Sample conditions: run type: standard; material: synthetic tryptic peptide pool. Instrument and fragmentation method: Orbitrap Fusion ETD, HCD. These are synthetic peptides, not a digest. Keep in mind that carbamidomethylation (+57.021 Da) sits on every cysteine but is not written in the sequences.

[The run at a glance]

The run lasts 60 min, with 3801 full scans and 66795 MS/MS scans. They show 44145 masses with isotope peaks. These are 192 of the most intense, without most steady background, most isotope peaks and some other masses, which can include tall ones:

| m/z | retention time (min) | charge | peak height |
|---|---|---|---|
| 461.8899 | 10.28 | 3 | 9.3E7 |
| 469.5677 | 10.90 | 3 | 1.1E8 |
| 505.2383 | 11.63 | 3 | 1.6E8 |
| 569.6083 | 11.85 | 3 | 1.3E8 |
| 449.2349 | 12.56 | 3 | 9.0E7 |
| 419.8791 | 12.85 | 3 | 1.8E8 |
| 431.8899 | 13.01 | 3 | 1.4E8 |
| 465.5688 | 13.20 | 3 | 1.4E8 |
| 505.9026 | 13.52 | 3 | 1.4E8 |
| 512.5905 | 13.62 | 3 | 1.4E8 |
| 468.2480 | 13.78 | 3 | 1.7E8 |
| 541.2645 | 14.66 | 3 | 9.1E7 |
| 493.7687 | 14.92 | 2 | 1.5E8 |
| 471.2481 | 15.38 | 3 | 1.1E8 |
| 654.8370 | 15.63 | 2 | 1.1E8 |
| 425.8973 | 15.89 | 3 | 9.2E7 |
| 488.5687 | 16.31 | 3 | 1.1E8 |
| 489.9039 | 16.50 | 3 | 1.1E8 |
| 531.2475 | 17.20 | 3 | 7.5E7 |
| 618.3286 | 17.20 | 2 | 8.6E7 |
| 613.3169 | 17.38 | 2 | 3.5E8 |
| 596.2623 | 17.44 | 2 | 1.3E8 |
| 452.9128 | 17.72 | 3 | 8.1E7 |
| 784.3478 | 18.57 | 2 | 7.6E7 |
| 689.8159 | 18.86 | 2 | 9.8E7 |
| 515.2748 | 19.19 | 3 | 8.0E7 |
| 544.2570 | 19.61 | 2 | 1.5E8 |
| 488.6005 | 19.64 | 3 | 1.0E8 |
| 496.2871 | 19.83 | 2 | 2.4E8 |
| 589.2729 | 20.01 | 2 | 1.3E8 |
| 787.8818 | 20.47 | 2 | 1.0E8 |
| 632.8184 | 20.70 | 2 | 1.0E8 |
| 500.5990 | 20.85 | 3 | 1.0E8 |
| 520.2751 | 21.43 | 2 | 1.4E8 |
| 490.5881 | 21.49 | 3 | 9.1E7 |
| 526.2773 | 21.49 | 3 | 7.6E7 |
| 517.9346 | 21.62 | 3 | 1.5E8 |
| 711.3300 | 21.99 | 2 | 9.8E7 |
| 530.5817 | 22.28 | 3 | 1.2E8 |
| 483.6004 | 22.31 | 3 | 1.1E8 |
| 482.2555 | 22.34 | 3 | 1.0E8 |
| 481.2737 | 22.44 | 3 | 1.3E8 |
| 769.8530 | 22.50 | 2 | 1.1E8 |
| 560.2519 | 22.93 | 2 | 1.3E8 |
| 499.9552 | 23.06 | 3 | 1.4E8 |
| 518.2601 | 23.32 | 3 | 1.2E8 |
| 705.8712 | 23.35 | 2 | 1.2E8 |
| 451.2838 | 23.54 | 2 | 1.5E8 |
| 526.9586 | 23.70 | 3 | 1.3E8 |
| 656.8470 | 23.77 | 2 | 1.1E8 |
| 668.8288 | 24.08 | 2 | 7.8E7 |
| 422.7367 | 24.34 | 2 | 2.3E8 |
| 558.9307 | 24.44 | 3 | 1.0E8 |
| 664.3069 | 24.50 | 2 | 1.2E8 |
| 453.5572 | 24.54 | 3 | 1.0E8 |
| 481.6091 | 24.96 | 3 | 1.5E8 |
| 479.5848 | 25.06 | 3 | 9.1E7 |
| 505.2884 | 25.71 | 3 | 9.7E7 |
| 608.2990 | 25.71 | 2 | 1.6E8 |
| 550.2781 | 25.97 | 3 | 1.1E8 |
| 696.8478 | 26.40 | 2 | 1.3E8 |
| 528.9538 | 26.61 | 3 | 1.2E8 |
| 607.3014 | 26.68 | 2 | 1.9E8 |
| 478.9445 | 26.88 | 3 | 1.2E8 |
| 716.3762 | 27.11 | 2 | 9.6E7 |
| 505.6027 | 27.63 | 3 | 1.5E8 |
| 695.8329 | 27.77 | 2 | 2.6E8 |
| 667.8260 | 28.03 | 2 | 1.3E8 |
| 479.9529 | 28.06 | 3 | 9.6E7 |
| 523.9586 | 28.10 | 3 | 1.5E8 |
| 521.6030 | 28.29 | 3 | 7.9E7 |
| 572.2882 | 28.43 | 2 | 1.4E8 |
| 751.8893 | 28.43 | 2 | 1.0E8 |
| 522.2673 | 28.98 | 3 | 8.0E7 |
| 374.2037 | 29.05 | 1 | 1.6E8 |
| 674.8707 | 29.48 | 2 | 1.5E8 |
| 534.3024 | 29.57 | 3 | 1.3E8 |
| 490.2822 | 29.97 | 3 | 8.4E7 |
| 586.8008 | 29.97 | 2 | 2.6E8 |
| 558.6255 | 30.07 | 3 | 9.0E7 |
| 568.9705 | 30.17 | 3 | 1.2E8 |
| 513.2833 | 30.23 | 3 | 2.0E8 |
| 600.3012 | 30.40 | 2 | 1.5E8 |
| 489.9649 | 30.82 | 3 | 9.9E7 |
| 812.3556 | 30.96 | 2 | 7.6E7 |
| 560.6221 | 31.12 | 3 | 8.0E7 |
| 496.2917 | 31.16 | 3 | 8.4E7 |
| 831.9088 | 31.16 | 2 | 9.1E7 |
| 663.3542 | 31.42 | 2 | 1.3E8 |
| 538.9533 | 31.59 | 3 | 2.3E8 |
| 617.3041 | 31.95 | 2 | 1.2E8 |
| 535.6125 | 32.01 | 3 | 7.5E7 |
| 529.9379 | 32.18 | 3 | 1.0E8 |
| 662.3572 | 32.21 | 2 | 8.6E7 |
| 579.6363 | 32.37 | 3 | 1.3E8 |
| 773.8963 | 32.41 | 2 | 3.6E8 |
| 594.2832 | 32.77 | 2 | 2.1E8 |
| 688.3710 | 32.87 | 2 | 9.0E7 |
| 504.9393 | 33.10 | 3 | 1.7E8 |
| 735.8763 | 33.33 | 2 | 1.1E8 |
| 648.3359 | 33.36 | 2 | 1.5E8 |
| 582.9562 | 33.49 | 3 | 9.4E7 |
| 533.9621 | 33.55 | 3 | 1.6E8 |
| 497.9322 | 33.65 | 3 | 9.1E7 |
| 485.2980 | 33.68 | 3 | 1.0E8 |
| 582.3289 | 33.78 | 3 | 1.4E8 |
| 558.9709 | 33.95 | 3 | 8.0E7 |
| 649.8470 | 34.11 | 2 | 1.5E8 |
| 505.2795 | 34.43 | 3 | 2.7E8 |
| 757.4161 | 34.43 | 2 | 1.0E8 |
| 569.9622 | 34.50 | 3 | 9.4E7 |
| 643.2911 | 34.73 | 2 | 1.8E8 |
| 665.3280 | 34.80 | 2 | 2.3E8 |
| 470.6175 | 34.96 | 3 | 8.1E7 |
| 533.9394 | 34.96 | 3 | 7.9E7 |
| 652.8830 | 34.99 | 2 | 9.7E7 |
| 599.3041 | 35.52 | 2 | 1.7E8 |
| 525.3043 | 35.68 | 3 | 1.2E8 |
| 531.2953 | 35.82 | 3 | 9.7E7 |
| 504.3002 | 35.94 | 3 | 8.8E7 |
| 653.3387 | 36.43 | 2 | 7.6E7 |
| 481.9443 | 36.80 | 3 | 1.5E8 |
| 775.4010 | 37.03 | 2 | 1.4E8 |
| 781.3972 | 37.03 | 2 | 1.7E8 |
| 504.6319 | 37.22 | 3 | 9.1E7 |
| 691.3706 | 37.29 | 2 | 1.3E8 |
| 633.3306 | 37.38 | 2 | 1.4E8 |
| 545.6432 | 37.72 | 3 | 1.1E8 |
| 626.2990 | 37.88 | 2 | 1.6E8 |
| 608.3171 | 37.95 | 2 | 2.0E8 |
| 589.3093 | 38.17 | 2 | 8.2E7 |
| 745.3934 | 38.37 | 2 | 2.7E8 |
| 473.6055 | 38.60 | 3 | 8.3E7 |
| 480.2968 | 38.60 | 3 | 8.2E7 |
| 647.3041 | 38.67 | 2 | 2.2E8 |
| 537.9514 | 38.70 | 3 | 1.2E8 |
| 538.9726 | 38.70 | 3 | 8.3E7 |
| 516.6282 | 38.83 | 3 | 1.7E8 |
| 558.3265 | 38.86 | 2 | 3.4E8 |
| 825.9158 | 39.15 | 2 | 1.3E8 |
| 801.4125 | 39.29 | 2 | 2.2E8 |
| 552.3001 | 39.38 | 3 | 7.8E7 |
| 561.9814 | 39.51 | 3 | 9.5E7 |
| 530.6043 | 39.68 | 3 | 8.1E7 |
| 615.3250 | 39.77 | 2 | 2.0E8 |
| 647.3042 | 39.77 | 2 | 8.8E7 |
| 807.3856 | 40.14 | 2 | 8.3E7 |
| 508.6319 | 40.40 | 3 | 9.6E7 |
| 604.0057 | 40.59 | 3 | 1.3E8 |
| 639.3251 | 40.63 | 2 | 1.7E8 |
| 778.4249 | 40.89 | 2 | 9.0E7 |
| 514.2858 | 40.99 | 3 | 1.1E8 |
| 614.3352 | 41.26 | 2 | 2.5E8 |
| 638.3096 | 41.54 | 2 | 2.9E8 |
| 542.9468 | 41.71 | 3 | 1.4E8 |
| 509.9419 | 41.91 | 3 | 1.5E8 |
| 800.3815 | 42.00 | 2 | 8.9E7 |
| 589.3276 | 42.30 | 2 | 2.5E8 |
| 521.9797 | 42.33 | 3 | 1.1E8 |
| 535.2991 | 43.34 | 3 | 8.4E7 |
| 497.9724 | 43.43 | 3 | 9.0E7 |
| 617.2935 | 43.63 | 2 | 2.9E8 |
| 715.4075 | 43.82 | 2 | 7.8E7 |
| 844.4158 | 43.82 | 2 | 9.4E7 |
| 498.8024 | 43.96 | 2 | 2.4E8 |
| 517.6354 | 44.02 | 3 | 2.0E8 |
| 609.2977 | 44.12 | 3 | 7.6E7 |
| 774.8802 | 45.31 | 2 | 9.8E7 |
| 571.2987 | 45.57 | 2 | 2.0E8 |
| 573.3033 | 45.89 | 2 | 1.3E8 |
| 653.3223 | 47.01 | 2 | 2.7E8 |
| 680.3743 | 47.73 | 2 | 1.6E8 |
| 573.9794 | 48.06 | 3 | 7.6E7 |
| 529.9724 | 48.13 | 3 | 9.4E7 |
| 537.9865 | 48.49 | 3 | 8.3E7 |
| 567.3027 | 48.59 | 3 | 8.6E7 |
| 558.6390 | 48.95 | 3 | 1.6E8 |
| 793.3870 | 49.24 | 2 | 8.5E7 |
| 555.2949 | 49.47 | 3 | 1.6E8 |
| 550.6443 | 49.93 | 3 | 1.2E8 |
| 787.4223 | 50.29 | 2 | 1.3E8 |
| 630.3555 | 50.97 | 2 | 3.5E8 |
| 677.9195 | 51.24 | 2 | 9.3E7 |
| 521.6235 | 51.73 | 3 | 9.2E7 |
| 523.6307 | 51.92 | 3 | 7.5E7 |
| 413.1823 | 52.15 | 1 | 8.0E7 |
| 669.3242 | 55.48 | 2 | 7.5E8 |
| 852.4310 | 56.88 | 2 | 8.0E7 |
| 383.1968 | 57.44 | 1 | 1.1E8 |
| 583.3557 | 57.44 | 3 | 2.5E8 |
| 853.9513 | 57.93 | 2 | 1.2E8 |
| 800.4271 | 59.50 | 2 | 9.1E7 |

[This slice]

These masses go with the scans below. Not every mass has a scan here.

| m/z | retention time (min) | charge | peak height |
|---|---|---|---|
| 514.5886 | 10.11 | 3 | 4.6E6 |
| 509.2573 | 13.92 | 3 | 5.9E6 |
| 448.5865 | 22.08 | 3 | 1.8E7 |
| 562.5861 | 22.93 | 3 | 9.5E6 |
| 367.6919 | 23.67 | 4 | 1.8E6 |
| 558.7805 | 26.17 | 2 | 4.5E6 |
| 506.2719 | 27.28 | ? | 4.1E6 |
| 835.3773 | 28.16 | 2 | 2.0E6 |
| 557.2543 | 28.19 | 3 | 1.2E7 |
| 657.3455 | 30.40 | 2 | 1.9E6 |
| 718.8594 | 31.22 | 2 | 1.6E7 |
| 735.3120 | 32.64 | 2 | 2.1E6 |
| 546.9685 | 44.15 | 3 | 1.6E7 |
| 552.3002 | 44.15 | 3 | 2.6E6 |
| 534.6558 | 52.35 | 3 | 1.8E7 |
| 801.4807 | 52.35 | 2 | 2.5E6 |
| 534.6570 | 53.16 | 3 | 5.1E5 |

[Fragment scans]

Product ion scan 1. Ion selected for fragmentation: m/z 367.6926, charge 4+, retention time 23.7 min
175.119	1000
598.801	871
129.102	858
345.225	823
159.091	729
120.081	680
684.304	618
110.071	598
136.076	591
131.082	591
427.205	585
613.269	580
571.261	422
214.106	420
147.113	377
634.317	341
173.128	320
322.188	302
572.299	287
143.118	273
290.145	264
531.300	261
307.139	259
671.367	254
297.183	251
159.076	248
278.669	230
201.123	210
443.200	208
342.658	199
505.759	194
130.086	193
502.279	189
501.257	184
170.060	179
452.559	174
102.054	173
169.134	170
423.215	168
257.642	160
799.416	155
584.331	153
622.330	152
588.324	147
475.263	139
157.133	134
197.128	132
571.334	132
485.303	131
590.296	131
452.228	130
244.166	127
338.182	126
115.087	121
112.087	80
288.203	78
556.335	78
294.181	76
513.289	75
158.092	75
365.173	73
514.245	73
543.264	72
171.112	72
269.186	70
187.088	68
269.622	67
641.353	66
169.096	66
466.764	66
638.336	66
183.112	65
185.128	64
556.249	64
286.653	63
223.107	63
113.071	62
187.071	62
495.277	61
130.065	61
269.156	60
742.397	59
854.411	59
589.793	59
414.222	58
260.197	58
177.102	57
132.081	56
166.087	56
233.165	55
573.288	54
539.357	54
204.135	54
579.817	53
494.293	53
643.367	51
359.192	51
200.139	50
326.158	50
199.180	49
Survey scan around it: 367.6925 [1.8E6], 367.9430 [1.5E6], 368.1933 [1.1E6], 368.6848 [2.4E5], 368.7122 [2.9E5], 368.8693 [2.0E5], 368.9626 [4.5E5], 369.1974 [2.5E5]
Putative peptide: LSAWRAVAGEHDR (near certain, 99%)
Interpreted peaks: y1 175.119, y10(2+) 598.801, W immonium 159.091, y6 684.304, H immonium 110.071, internal SA-28 131.082, y3 427.205, y5 613.269, y3(2+) 214.106, y11(2+) 634.317, a2 173.128, internal AV-28 143.118, y2 290.145, y5(2+) 307.139, internal SA 159.076, b2 201.123, y6(2+) 342.658, y9(2+) 505.759, internal SAWR 501.257, y12(3+) 13C 452.559, E immonium 102.054, y11(3+) 423.215, y10-17(2+) 590.296, y12(3+) 452.228, a3 244.166, R-17 immonium 112.087, internal WRAV 513.289, y1-17 158.092, internal AV 171.112, y4-18(2+) 269.622, b2-18 183.112, y4 556.249, internal GE 187.071, y8 854.411, internal AWR 414.222

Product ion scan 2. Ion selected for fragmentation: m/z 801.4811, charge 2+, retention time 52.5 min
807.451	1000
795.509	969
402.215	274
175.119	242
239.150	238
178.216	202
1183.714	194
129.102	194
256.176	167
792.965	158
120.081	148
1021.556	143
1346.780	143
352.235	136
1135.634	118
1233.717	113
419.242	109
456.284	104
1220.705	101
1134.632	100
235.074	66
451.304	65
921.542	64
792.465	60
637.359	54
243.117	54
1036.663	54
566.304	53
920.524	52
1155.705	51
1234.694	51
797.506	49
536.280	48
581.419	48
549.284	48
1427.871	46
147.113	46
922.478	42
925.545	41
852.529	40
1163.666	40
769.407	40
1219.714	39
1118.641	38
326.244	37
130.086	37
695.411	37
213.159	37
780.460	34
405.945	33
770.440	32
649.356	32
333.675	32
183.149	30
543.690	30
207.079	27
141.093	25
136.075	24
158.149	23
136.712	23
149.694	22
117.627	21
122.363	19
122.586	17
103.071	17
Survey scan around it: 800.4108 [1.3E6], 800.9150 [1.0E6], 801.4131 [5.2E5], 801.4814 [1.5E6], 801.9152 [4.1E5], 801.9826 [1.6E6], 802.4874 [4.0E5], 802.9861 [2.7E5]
Putative peptide: VRLVIVDGIAFPFR (near certain, 99%)
Interpreted peaks: y7 807.451, b7 795.509, y3-17 402.215, y1 175.119, b2-17 239.150, b11 1183.714, b2 256.176, precursor-17(2+) 792.965, F immonium 120.081, y9 1021.556, y12 1346.780, b3-17 352.235, y10 13C 1135.634, y11 1233.717, y3 419.242, y10 1134.632, b4-17 451.304, precursor-18(2+) 792.465, b10 1036.663, y4 566.304, b5 581.419, y4-17 549.284, y8 922.478, b8 852.529, internal LVI 326.244, internal LV 213.159

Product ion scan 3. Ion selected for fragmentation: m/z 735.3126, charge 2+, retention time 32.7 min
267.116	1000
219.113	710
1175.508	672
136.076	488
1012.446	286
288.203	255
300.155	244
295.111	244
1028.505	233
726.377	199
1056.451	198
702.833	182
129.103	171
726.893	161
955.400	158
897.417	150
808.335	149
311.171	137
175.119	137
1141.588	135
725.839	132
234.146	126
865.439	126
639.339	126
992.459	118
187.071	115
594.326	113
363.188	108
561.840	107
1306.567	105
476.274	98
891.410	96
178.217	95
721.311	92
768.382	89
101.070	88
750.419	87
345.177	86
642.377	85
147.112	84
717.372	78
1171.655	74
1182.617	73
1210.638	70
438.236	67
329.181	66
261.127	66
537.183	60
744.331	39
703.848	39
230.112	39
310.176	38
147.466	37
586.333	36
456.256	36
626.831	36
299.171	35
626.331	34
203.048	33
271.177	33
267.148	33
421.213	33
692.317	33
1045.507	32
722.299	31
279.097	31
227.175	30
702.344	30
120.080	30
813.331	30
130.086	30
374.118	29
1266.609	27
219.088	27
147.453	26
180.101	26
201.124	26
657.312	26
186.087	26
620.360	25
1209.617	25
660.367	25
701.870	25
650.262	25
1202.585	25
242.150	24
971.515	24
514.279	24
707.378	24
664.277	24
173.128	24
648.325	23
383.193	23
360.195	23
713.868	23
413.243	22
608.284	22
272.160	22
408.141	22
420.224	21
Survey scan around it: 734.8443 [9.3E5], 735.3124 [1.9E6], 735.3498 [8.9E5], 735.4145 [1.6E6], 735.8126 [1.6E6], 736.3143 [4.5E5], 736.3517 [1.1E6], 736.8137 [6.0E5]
Putative peptide: YMYDEEYLESK (near certain, 99%)
Interpreted peaks: a2 267.116, y9 1175.508, Y immonium 136.076, y8 1012.446, b2 295.111, y1-18 129.103, y7 897.417, y5-18(2+) 311.171, y2 234.146, y5 639.339, y3 363.188, y10 1306.567, y4 476.274, y6 768.382, y3-18 345.177, y1 147.112, internal YDEE 537.183, y1-17 130.086, internal DEE 374.118, internal YDE 408.141

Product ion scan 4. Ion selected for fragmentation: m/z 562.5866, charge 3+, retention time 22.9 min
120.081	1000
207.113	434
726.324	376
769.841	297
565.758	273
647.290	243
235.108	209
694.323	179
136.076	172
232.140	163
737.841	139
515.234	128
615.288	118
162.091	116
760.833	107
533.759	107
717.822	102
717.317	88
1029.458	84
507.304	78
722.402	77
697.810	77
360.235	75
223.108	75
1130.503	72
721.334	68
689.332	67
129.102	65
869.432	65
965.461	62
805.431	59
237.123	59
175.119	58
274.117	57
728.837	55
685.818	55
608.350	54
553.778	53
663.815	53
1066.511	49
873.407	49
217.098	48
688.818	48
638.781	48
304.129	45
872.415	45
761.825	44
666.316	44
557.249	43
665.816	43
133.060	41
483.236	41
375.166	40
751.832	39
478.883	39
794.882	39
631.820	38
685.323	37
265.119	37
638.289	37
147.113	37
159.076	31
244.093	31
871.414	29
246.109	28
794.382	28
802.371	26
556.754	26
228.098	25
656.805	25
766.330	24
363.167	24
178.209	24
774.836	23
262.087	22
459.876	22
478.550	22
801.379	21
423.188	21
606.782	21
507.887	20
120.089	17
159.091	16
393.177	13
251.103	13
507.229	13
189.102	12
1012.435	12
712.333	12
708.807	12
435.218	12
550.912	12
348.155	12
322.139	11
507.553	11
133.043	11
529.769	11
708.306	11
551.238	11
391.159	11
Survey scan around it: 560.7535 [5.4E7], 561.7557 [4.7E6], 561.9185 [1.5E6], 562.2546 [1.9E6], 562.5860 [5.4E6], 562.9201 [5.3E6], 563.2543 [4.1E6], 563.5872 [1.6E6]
Putative peptide: FSGTYTCM(ox)NTFKGR (near certain, 99%)
Interpreted peaks: F immonium 120.081, a2 207.113, y12(2+) 726.324, y13(2+) 769.841, y9(2+) 565.758, y10(2+) 647.290, b2 235.108, y12-64(2+) 694.323, Y immonium 136.076, y2 232.140, y13-64(2+) 737.841, y8(2+) 515.234, y10-64(2+) 615.288, y13-18(2+) 760.833, y9-64(2+) 533.759, y12-18(2+) 13C 717.822, y12-18(2+) 717.317, y8 1029.458, y4 507.304, y11(2+) 697.810, y3 360.235, y9 1130.503, y7 869.432, y8-64 965.461, y7-64 805.431, internal TY-28 237.123, y1 175.119, b3-18 274.117, y5 608.350, y9-64 1066.511, b2-18 217.098, y10-17(2+) 638.781, internal GTY-18 304.129, y11-64(2+) 13C 666.316, y9-17(2+) 557.249, y11-64(2+) 665.816, y8-64(2+) 483.236, b4-18 375.166, internal TY 265.119, y10-18(2+) 638.289, internal GT 159.076, internal SGT 246.109, y9-18(2+) 556.754, internal SGT-18 228.098, internal NTF 363.167, internal TC 262.087, internal GTYT 423.188, b4 393.177, y8-17 1012.435, y7(2+) 435.218, internal GTY 322.139, C(cam) immonium 133.043

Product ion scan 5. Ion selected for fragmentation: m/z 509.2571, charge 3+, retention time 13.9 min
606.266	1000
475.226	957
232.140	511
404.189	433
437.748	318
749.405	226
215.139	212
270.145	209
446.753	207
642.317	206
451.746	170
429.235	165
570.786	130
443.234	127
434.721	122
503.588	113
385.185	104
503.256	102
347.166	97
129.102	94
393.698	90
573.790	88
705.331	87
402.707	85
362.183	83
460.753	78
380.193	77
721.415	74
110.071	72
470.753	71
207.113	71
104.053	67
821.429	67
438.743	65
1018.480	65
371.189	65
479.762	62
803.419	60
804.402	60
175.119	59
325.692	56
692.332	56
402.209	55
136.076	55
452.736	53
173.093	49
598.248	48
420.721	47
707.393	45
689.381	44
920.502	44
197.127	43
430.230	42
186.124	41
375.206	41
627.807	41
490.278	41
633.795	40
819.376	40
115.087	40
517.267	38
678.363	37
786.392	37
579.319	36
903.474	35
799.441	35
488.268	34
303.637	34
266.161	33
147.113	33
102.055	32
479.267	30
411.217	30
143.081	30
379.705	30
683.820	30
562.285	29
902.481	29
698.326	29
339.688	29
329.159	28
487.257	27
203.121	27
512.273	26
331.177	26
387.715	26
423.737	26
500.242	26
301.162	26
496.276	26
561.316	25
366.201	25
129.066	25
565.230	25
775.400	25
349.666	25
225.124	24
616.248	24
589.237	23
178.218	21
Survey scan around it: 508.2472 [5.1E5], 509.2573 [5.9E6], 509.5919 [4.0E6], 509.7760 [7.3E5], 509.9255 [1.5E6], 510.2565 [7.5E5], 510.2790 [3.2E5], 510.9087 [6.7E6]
Putative peptide: EIHKAQNVMAGN(deam)GR (near certain, 99%)
Interpreted peaks: y6 606.266, y5 475.226, y2 232.140, y4 404.189, a2 215.139, y12(2+) 642.317, b8-18(2+) 451.746, precursor-18(3+) 13C 503.588, precursor-18(3+) 503.256, y3 347.166, y11(2+) 573.790, y7 705.331, b7-17(2+) 402.707, b3-18 362.183, b8(2+) 460.753, b3 380.193, H immonium 110.071, M immonium 104.053, b7 821.429, y10 1018.480, b7-18 803.419, b7-17 804.402, y1 175.119, b7-18(2+) 402.209, b6 707.393, b6-18 689.381, b8 920.502, b4-18 490.278, y8 819.376, b9-18(2+) 517.267, b5 579.319, b8-17 903.474, y6(2+) 303.637, internal HK 266.161, a1 102.055, b7(2+) 411.217, b8-18 902.481, y3-18 329.159, b5-18 561.316, internal AG 129.066, b2-18 225.124, y6-17 589.237

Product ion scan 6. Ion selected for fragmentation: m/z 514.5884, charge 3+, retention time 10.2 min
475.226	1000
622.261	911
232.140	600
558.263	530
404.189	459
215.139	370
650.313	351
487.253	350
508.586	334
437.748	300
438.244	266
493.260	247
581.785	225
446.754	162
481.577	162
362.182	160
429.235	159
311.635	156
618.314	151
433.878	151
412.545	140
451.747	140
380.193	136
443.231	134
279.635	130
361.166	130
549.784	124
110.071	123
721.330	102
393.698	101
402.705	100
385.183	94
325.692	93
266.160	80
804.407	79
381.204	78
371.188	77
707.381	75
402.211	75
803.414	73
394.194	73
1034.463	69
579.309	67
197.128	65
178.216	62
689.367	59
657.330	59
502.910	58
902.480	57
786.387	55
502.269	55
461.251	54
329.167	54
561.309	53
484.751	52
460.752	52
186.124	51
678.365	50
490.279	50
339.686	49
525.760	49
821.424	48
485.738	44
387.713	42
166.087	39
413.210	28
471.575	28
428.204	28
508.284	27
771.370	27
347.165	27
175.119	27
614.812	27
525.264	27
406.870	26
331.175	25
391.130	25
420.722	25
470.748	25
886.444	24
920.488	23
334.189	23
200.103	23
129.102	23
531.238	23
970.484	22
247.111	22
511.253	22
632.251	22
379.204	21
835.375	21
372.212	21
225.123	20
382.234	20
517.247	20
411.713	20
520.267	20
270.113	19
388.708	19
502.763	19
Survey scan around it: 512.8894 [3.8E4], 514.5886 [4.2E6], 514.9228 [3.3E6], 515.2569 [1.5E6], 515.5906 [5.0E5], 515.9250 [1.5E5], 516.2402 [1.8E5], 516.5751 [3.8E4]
Compared with scan 5, this peptide measures about 15.99 Da heavier. Shared peaks include scan 5's b7, b8, b8(2+), y1, y2, y3, y4 and y5. Moved by the same mass, divided by the ion's charge: scan 5's y6 to 622.261, y6(2+) to 311.635, y7 to 721.330, y8 to 835.375, y10 to 1034.463.
Putative peptide: EIHKAQNVM(ox)AGN(deam)GR (near certain, 99%)
Interpreted peaks: y5 475.226, y6 622.261, y2 232.140, y6-64 558.263, y4 404.189, a2 215.139, y12(2+) 650.313, precursor-18(3+) 508.586, precursor-64(3+) 493.260, y11(2+) 581.785, b3-18 362.182, y6(2+) 311.635, y12-64(2+) 618.314, y12(3+) 433.878, b8-18(2+) 451.747, b3 380.193, y6-64(2+) 279.635, y7(2+) 361.166, y11-64(2+) 549.784, H immonium 110.071, y7 721.330, b7-17(2+) 402.705, internal HK 266.160, b7-17 804.407, b6 707.381, b7-18(2+) 402.211, b7-18 803.414, y10 1034.463, b6-18 689.367, y7-64 657.330, b8-18 902.480, b8(2+) 13C 461.251, y7-64(2+) 329.167, b5-18 561.309, b8(2+) 460.752, b4-18 490.279, b9-17(2+) 525.760, b7 821.424, internal AQNV 413.210, y13(3+) 471.575, b4 508.284, precursor(2+) 771.370, y3 347.165, y1 175.119, b9-18(2+) 525.264, internal M(ox)AGN(deam) 391.130, b8 920.488, internal AQ 200.103, internal VM(ox) 247.111, y8 835.375, b2-18 225.123

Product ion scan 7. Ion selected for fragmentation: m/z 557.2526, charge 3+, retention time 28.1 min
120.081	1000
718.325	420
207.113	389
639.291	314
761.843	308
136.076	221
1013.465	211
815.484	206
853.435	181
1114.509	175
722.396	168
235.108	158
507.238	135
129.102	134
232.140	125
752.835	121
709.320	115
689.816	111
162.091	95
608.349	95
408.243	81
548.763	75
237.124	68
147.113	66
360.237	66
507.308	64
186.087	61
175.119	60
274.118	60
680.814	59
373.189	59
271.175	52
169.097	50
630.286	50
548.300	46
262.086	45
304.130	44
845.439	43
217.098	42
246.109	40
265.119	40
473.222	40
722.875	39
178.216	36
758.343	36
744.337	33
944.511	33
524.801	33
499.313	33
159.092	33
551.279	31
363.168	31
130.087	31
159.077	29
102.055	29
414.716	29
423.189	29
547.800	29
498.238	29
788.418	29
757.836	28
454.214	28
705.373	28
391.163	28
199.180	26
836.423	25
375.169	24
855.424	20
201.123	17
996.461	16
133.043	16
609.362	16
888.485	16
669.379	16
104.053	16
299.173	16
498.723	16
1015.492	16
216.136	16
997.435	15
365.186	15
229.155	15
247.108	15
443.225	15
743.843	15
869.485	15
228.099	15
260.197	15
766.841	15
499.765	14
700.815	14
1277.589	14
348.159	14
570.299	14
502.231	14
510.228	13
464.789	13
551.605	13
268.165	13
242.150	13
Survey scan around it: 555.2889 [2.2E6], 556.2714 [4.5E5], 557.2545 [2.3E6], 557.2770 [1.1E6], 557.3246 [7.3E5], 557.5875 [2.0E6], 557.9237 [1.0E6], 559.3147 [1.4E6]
Compared with scan 4, this peptide measures about 16.00 Da lighter. Recurring here: scan 4's b2, y1, y2, y3, y4 and y5. Shifted by that mass, divided by the ion's charge: scan 4's y7 to 853.435, y8 to 1013.465, y8(2+) to 507.238, y9 to 1114.509, y10(2+) to 639.291.
Putative peptide: FSGTYTCMNTFKGR (near certain, 99%)
Interpreted peaks: F immonium 120.081, y12(2+) 718.325, a2 207.113, y10(2+) 639.291, y13(2+) 761.843, Y immonium 136.076, y8 1013.465, y7 853.435, y9 1114.509, y6 722.396, b2 235.108, y8(2+) 507.238, y2 232.140, y13-18(2+) 752.835, y12-18(2+) 709.320, y11(2+) 689.816, y5 608.349, internal TY-28 237.124, y3 360.237, y4 507.308, y1 175.119, b3-18 274.118, y11-18(2+) 680.814, y10-18(2+) 630.286, internal TC 262.086, b2-18 217.098, internal SGT 246.109, internal TY 265.119, internal NTF 363.168, internal GT 159.077, internal GTYT 423.189, y6-17 705.373, b4-18 375.169, C(cam) immonium 133.043, y5 13C 609.362, M immonium 104.053, y8-17(2+) 498.723, internal TY-18 247.108, internal SGT-18 228.099, y10 1277.589

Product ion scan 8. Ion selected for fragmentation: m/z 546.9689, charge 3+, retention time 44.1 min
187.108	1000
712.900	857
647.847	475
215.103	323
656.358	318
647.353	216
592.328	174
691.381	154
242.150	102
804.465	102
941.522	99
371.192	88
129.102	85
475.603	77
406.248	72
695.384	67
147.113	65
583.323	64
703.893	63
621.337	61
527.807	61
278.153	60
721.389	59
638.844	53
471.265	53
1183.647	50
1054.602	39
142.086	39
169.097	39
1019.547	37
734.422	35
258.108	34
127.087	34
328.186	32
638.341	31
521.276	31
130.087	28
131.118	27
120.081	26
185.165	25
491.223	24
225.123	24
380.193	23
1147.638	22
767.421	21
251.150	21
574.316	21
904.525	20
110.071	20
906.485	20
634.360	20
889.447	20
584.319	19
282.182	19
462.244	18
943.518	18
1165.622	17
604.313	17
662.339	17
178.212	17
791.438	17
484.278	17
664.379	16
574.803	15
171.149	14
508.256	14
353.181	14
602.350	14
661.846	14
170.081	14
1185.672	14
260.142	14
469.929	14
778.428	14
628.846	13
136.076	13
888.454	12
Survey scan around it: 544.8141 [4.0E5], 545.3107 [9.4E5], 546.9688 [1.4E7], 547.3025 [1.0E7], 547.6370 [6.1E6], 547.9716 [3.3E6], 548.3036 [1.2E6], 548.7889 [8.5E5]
Putative peptide: DVIQELHLGLDKMK (near certain, 99%)
Interpreted peaks: a2 187.108, y12(2+) 712.900, y11-17(2+) 647.847, b2 215.103, y11(2+) 656.358, y11-18(2+) 647.353, y10(2+) 592.328, y6 691.381, internal IQ 242.150, y7 804.465, y8 941.522, internal IQE 371.192, y1-18 129.102, y12(3+) 475.603, y3 406.248, y1 147.113, y10-18(2+) 583.323, y12-18(2+) 703.893, y9(2+) 527.807, y2 278.153, y8(2+) 471.265, y10 1183.647, y9 1054.602, internal QE 258.108, b3 328.186, y4 521.276, y1-17 130.087, internal ELH 380.193, internal LH 251.150, H immonium 110.071, y5 634.360, internal IQEL 484.278, internal QELH 508.256, internal IQE-18 353.181, y2-18 260.142

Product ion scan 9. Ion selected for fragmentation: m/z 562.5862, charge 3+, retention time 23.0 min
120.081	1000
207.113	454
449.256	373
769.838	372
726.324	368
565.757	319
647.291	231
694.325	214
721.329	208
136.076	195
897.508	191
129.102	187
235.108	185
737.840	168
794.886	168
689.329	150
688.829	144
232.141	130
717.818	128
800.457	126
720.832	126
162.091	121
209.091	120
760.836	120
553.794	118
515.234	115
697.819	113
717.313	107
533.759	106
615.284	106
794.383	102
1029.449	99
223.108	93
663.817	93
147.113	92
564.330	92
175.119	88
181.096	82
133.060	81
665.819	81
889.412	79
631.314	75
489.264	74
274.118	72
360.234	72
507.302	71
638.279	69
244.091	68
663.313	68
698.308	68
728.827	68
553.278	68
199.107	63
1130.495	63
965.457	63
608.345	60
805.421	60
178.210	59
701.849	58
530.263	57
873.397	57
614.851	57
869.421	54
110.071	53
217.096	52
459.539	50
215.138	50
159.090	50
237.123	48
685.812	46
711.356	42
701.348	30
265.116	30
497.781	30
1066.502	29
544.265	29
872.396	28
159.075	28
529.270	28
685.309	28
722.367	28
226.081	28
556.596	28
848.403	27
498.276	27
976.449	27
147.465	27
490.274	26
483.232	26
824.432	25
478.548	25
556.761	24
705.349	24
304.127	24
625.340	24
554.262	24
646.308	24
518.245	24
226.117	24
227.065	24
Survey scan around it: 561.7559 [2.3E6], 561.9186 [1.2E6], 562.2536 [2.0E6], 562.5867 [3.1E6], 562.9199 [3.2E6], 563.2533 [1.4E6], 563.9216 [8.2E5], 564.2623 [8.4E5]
The same precursor as scan 4 and at about the same time. Shared peaks include that scan's y8, y8(2+), y9, y9(2+), y10(2+), y11(2+), y12(2+) and y13(2+).
Putative peptide: FSGTYTCM(ox)NTFKGR (near certain, 99%)
Interpreted peaks: F immonium 120.081, a2 207.113, y13(2+) 769.838, y12(2+) 726.324, y9(2+) 565.757, y10(2+) 647.291, y12-64(2+) 694.325, Y immonium 136.076, b2 235.108, y13-64(2+) 737.840, y2 232.141, y12-17(2+) 717.818, y13-18(2+) 760.836, y8(2+) 515.234, y11(2+) 697.819, y12-18(2+) 717.313, y9-64(2+) 533.759, y10-64(2+) 615.284, y8 1029.449, y1 175.119, y11-64(2+) 665.819, b3-18 274.118, y3 360.234, y4 507.302, y10-18(2+) 638.279, y11(2+) 13C 698.308, y9 1130.495, y8-64 965.457, y5 608.345, y7-64 805.421, y7 869.421, b2-18 217.096, internal TY-28 237.123, internal TY 265.116, y9-64 1066.502, internal GT 159.075, y4-17 490.274, y8-64(2+) 483.232, y9-18(2+) 556.761

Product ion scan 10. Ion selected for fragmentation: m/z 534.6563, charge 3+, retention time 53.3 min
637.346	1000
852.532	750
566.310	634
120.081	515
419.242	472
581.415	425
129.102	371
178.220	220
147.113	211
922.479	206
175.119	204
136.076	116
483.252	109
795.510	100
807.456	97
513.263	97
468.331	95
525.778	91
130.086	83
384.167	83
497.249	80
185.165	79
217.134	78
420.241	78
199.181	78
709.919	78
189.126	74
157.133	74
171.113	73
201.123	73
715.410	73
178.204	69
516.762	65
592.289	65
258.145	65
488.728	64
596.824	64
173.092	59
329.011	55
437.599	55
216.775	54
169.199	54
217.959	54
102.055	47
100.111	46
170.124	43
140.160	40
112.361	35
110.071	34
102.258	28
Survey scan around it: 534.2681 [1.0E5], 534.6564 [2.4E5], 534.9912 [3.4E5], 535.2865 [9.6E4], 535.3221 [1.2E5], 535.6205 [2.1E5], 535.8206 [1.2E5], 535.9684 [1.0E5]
Same neutral mass as scan 2, at another charge. The peaks in common include that scan's b5, b7, b8, y1, y3, y4, y7 and y8.
Putative peptide: VRLVIVDGIAFPFR (near certain, 99%)
Interpreted peaks: y5 637.346, b8 852.532, y4 566.310, b2-17(2+) 120.081, y3 419.242, b5 581.415, y8 922.479, y1 175.119, b7 795.510, y7 807.456, b4 468.331, y3 13C 420.241, internal GI 171.113

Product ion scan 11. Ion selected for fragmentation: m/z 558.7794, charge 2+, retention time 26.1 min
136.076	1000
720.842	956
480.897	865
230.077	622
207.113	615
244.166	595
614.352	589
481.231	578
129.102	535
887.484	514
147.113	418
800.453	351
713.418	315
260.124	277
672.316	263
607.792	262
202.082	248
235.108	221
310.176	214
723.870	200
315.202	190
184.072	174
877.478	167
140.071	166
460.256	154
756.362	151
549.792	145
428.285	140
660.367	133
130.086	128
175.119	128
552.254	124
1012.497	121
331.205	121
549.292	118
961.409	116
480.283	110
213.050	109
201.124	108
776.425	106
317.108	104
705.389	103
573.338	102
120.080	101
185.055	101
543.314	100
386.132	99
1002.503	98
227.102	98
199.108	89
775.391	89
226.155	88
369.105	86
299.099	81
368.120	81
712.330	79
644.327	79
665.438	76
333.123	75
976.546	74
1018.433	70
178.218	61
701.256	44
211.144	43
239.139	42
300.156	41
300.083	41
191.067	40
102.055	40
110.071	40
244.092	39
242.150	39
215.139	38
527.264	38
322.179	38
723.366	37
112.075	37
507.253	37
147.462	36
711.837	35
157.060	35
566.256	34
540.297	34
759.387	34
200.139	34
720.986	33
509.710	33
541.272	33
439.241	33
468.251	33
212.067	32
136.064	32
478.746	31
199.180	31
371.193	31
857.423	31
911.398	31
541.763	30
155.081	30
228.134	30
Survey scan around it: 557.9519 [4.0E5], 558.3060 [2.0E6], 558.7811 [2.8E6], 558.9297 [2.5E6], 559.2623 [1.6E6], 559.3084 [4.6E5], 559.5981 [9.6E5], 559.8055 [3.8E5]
Putative peptide: NDSSVADLAPK (near certain, 99%)
Interpreted peaks: b2 230.077, y2 244.166, y6 614.352, y1-18 129.102, y9 887.484, y1 147.113, y8 800.453, y7 713.418, a2 202.082, y3 315.202, y4 428.285, y1-17 130.086, b2-17 213.050, b3 317.108, y5 543.314, b4-18 386.132, y10 1002.503, y2-18 226.155, b3-18 299.099, internal ADL 300.156, b3-17 300.083, b2-18 212.067, internal ADLA 371.193

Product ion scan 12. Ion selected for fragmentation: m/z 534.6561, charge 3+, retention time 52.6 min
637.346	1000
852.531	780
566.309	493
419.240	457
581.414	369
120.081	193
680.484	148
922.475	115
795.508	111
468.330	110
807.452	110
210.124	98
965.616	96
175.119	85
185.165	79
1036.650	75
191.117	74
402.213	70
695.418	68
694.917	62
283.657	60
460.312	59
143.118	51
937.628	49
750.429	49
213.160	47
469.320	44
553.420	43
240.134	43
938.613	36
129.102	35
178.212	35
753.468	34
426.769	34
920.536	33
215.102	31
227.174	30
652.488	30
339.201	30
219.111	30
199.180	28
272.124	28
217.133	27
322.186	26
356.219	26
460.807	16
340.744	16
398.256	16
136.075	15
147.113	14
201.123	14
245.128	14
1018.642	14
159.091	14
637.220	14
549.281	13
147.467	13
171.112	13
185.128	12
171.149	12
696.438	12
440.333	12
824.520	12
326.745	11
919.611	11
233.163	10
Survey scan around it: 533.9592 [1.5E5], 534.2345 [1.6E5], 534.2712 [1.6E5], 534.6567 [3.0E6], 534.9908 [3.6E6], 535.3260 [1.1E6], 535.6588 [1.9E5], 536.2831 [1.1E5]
Same precursor as scan 10. The peaks in common include scan 10's b7, b8, y1, y3, y4, y5, y7 and y8.
Putative peptide: VRLVIVDGIAFPFR (near certain, 98%)
Interpreted peaks: y5 637.346, b8 852.531, y4 566.309, y3 419.240, b5 581.414, b2-17(2+) 120.081, b6 680.484, y8 922.475, b7 795.508, b4 468.330, y7 807.452, y3(2+) 210.124, b9 965.616, y1 175.119, internal LV-28 185.165, b10 1036.650, internal AF-28 191.117, y3-17 402.213, y4(2+) 283.657, internal GI-28 143.118, a9 937.628, y6 750.429, internal LV 213.160, a5 553.420, b8(2+) 426.769, internal VD 215.102, a6 652.488, internal AF 219.111, internal VDG 272.124, internal FP-28 217.133, y2 322.186, b6(2+) 340.744, b7(2+) 398.256, internal FP 245.128, b10-18 1018.642, y4-17 549.281, internal GI 171.112, internal IA 185.128, a4 440.333

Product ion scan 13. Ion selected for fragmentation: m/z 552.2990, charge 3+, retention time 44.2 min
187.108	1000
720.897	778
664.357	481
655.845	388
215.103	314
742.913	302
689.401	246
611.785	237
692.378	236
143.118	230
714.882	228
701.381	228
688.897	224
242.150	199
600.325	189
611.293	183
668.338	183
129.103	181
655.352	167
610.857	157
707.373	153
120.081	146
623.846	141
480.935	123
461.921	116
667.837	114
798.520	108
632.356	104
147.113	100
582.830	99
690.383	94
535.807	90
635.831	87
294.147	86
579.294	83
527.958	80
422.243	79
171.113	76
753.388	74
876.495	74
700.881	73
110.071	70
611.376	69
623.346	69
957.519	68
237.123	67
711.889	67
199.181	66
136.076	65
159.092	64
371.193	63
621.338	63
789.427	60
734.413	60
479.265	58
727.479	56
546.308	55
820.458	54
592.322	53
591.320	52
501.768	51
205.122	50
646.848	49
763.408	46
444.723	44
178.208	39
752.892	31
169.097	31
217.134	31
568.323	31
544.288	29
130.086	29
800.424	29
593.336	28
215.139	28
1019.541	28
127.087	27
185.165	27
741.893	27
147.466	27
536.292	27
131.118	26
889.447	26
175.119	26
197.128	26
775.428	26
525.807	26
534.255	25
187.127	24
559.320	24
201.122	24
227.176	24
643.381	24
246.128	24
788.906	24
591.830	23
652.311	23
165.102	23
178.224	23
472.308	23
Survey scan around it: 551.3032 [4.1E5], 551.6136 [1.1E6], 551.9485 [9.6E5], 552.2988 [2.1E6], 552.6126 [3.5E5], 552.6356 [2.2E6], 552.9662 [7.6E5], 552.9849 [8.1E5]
Compared with scan 8, the neutral mass is about 15.99 Da heavier. Shared peaks include scan 8's b2 and y1. Moved by the same mass: that scan's y2 to 294.147, y3 to 422.243, y6 to 707.373, y7 to 820.458, y8 to 957.519.
Putative peptide: DVIQELHLGLDKM(ox)K (near certain, 99%)
Interpreted peaks: a2 187.108, y12(2+) 720.897, y11(2+) 664.357, y11-17(2+) 655.845, b2 215.103, y12-64(2+) 13C 689.401, internal LG-28 143.118, y12-64(2+) 688.897, internal IQ 242.150, y10(2+) 600.325, y1-18 129.103, y11-18(2+) 655.352, y6 707.373, y12(3+) 480.935, y11-64(2+) 632.356, y1 147.113, y9(2+) 535.807, y2 294.147, y3 422.243, internal LG 171.113, H immonium 110.071, y8 957.519, y12-18(2+) 711.889, internal IQE 371.193, y8(2+) 479.265, y7 820.458, y10-18(2+) 591.320, y10-64(2+) 568.323, y1-17 130.086, y6-64 643.381, y10-18(2+) 13C 591.830

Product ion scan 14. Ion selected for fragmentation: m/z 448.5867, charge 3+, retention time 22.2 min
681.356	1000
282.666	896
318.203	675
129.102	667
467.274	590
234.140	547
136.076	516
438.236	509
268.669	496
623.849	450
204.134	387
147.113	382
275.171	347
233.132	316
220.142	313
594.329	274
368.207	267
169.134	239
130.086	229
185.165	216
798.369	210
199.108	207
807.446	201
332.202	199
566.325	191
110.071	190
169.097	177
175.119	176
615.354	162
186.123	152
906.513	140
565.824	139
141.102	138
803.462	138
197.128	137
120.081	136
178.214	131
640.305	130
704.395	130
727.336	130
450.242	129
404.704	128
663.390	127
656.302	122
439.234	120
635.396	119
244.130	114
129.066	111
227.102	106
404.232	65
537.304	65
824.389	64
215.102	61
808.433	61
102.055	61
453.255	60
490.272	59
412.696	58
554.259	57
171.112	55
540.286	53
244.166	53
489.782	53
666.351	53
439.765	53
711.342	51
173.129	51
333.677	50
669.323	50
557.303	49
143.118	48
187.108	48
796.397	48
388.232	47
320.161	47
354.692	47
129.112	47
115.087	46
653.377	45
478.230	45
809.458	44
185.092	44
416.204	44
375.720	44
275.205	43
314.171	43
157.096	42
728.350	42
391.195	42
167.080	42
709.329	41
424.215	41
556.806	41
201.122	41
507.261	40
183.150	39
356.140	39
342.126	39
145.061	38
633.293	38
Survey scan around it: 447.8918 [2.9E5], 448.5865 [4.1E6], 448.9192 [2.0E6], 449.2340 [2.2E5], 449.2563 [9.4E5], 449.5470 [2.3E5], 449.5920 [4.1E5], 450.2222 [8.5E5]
Putative peptide: PNRVPVSGVYAGK (near certain, 99%)
Interpreted peaks: y7 681.356, b5(2+) 282.666, y1-18 129.102, b4 467.274, b4(2+) 234.140, Y immonium 136.076, y4 438.236, y12(2+) 623.849, y2 204.134, y1 147.113, y3 275.171, y6 594.329, b3 368.207, internal VP-28 169.134, y1-17 130.086, b8 807.446, b6(2+) 332.202, y2-18 186.123, b9 906.513, internal VP 197.128, b4-17 450.242, b6 663.390, y4 13C 439.234, a6 635.396, internal VSG 244.130, internal AG 129.066, b8(2+) 404.232, y5 537.304, y2-17 187.108, internal GVY 320.161, R immonium 129.112, b7(2+) 375.720, internal GV 157.096, internal GVYA 391.195, internal SG 145.061

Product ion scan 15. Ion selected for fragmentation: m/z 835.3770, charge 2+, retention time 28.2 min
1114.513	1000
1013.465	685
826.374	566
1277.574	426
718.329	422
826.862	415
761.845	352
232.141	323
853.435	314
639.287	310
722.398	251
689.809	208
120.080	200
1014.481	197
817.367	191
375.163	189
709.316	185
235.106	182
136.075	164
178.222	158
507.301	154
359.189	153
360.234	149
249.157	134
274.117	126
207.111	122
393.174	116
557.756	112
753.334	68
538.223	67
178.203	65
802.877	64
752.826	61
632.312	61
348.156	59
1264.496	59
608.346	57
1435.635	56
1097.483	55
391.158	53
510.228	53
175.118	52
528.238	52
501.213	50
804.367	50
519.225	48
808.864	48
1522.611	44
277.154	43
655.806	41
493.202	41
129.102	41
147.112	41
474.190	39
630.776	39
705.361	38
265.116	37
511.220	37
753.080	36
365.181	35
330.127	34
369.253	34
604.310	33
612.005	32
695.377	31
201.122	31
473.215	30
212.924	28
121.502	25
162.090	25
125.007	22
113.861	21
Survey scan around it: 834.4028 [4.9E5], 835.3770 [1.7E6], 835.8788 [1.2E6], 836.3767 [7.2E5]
Same neutral mass as scan 7, in a different charge state and at about the same time. The peaks in common include scan 7's y7, y8, y9, y10, y10(2+), y11(2+), y12(2+) and y13(2+).
Putative peptide: FSGTYTCMNTFKGR (near certain, 99%)
Interpreted peaks: y9 1114.513, y8 1013.465, precursor-18(2+) 826.374, y10 1277.574, y12(2+) 718.329, precursor-17(2+) 826.862, y13(2+) 761.845, y2 232.141, y7 853.435, y10(2+) 639.287, y6 722.398, y11(2+) 689.809, F immonium 120.080, y8 13C 1014.481, b4-18 375.163, y12-18(2+) 709.316, b2 235.106, Y immonium 136.075, y4 507.301, y3 360.234, b3-18 274.117, a2 207.111, b4 393.174, y9(2+) 557.756, y13-17(2+) 753.334, b5-18 538.223, y13-18(2+) 752.826, y5 608.346, y12 1435.635, y9-17 1097.483, y1 175.118, y10-17(2+) 630.776, y6-17 705.361, internal TY 265.116, a4 365.181

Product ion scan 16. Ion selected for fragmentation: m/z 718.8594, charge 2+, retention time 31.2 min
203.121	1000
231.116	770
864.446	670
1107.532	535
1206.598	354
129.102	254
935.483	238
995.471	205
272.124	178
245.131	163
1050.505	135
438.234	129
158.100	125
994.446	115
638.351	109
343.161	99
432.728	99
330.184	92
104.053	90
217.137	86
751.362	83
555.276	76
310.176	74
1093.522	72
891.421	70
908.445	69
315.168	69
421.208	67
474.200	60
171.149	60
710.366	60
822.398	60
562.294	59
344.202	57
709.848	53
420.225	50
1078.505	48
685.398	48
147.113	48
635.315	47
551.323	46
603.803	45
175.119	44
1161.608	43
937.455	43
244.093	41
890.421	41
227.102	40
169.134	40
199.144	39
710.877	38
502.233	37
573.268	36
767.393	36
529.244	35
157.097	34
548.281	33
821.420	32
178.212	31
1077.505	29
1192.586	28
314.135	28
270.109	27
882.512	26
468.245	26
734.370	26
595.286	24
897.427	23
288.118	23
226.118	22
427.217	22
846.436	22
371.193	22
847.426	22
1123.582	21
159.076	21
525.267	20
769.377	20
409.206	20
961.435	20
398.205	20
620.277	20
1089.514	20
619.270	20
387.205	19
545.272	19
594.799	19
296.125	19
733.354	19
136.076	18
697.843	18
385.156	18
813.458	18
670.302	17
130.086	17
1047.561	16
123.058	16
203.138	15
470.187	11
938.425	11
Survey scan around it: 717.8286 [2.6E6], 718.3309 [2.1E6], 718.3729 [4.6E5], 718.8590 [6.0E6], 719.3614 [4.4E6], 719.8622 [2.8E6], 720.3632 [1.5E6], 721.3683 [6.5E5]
Putative peptide: MVVGDAPESIQYK (near certain, 99%)
Interpreted peaks: a2 203.121, b2 231.116, y7 864.446, y10 1107.532, y11 1206.598, y1-18 129.102, y8 935.483, internal VGD 272.124, y9 1050.505, y3 438.234, y5 638.351, internal VGDA 343.161, y7(2+) 432.728, b3 330.184, M immonium 104.053, internal PESIQ 555.276, y2 310.176, y3-17 421.208, internal VV-28 171.149, precursor-18(2+) 709.848, y3-18 420.225, y1 147.113, y4 551.323, y11(2+) 603.803, internal GDA 244.093, internal PE 227.102, internal VV 199.144, b5 502.233, b6 573.268, y6 767.393, internal VG 157.097, internal PES 314.135, y8(2+) 468.245, y11-17(2+) 595.286, internal PESI 427.217, y7-18 846.436, internal VVGD 371.193, y7-17 847.426, y10-18 1089.514, b4 387.205, a6 545.272, y11-18(2+) 594.799, internal PES-18 296.125, Y immonium 136.076, y1-17 130.086

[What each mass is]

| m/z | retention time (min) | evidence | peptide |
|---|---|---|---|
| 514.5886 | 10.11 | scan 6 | EIHKAQNVM(ox)AGN(deam)GR |
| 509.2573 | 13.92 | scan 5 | EIHKAQNVMAGN(deam)GR |
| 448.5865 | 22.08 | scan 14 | PNRVPVSGVYAGK |
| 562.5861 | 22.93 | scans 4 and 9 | FSGTYTCM(ox)NTFKGR |
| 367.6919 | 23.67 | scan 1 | LSAWRAVAGEHDR |
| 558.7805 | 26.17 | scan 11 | NDSSVADLAPK |
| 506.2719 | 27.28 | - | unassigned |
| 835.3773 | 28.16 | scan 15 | FSGTYTCMNTFKGR |
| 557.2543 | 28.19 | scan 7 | FSGTYTCMNTFKGR |
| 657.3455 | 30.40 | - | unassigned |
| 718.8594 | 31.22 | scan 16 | MVVGDAPESIQYK |
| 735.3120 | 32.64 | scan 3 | YMYDEEYLESK |
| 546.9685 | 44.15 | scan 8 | DVIQELHLGLDKMK |
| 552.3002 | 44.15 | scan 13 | DVIQELHLGLDKM(ox)K |
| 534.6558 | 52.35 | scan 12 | VRLVIVDGIAFPFR |
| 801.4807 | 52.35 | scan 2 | VRLVIVDGIAFPFR |
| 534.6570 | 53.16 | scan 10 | VRLVIVDGIAFPFR |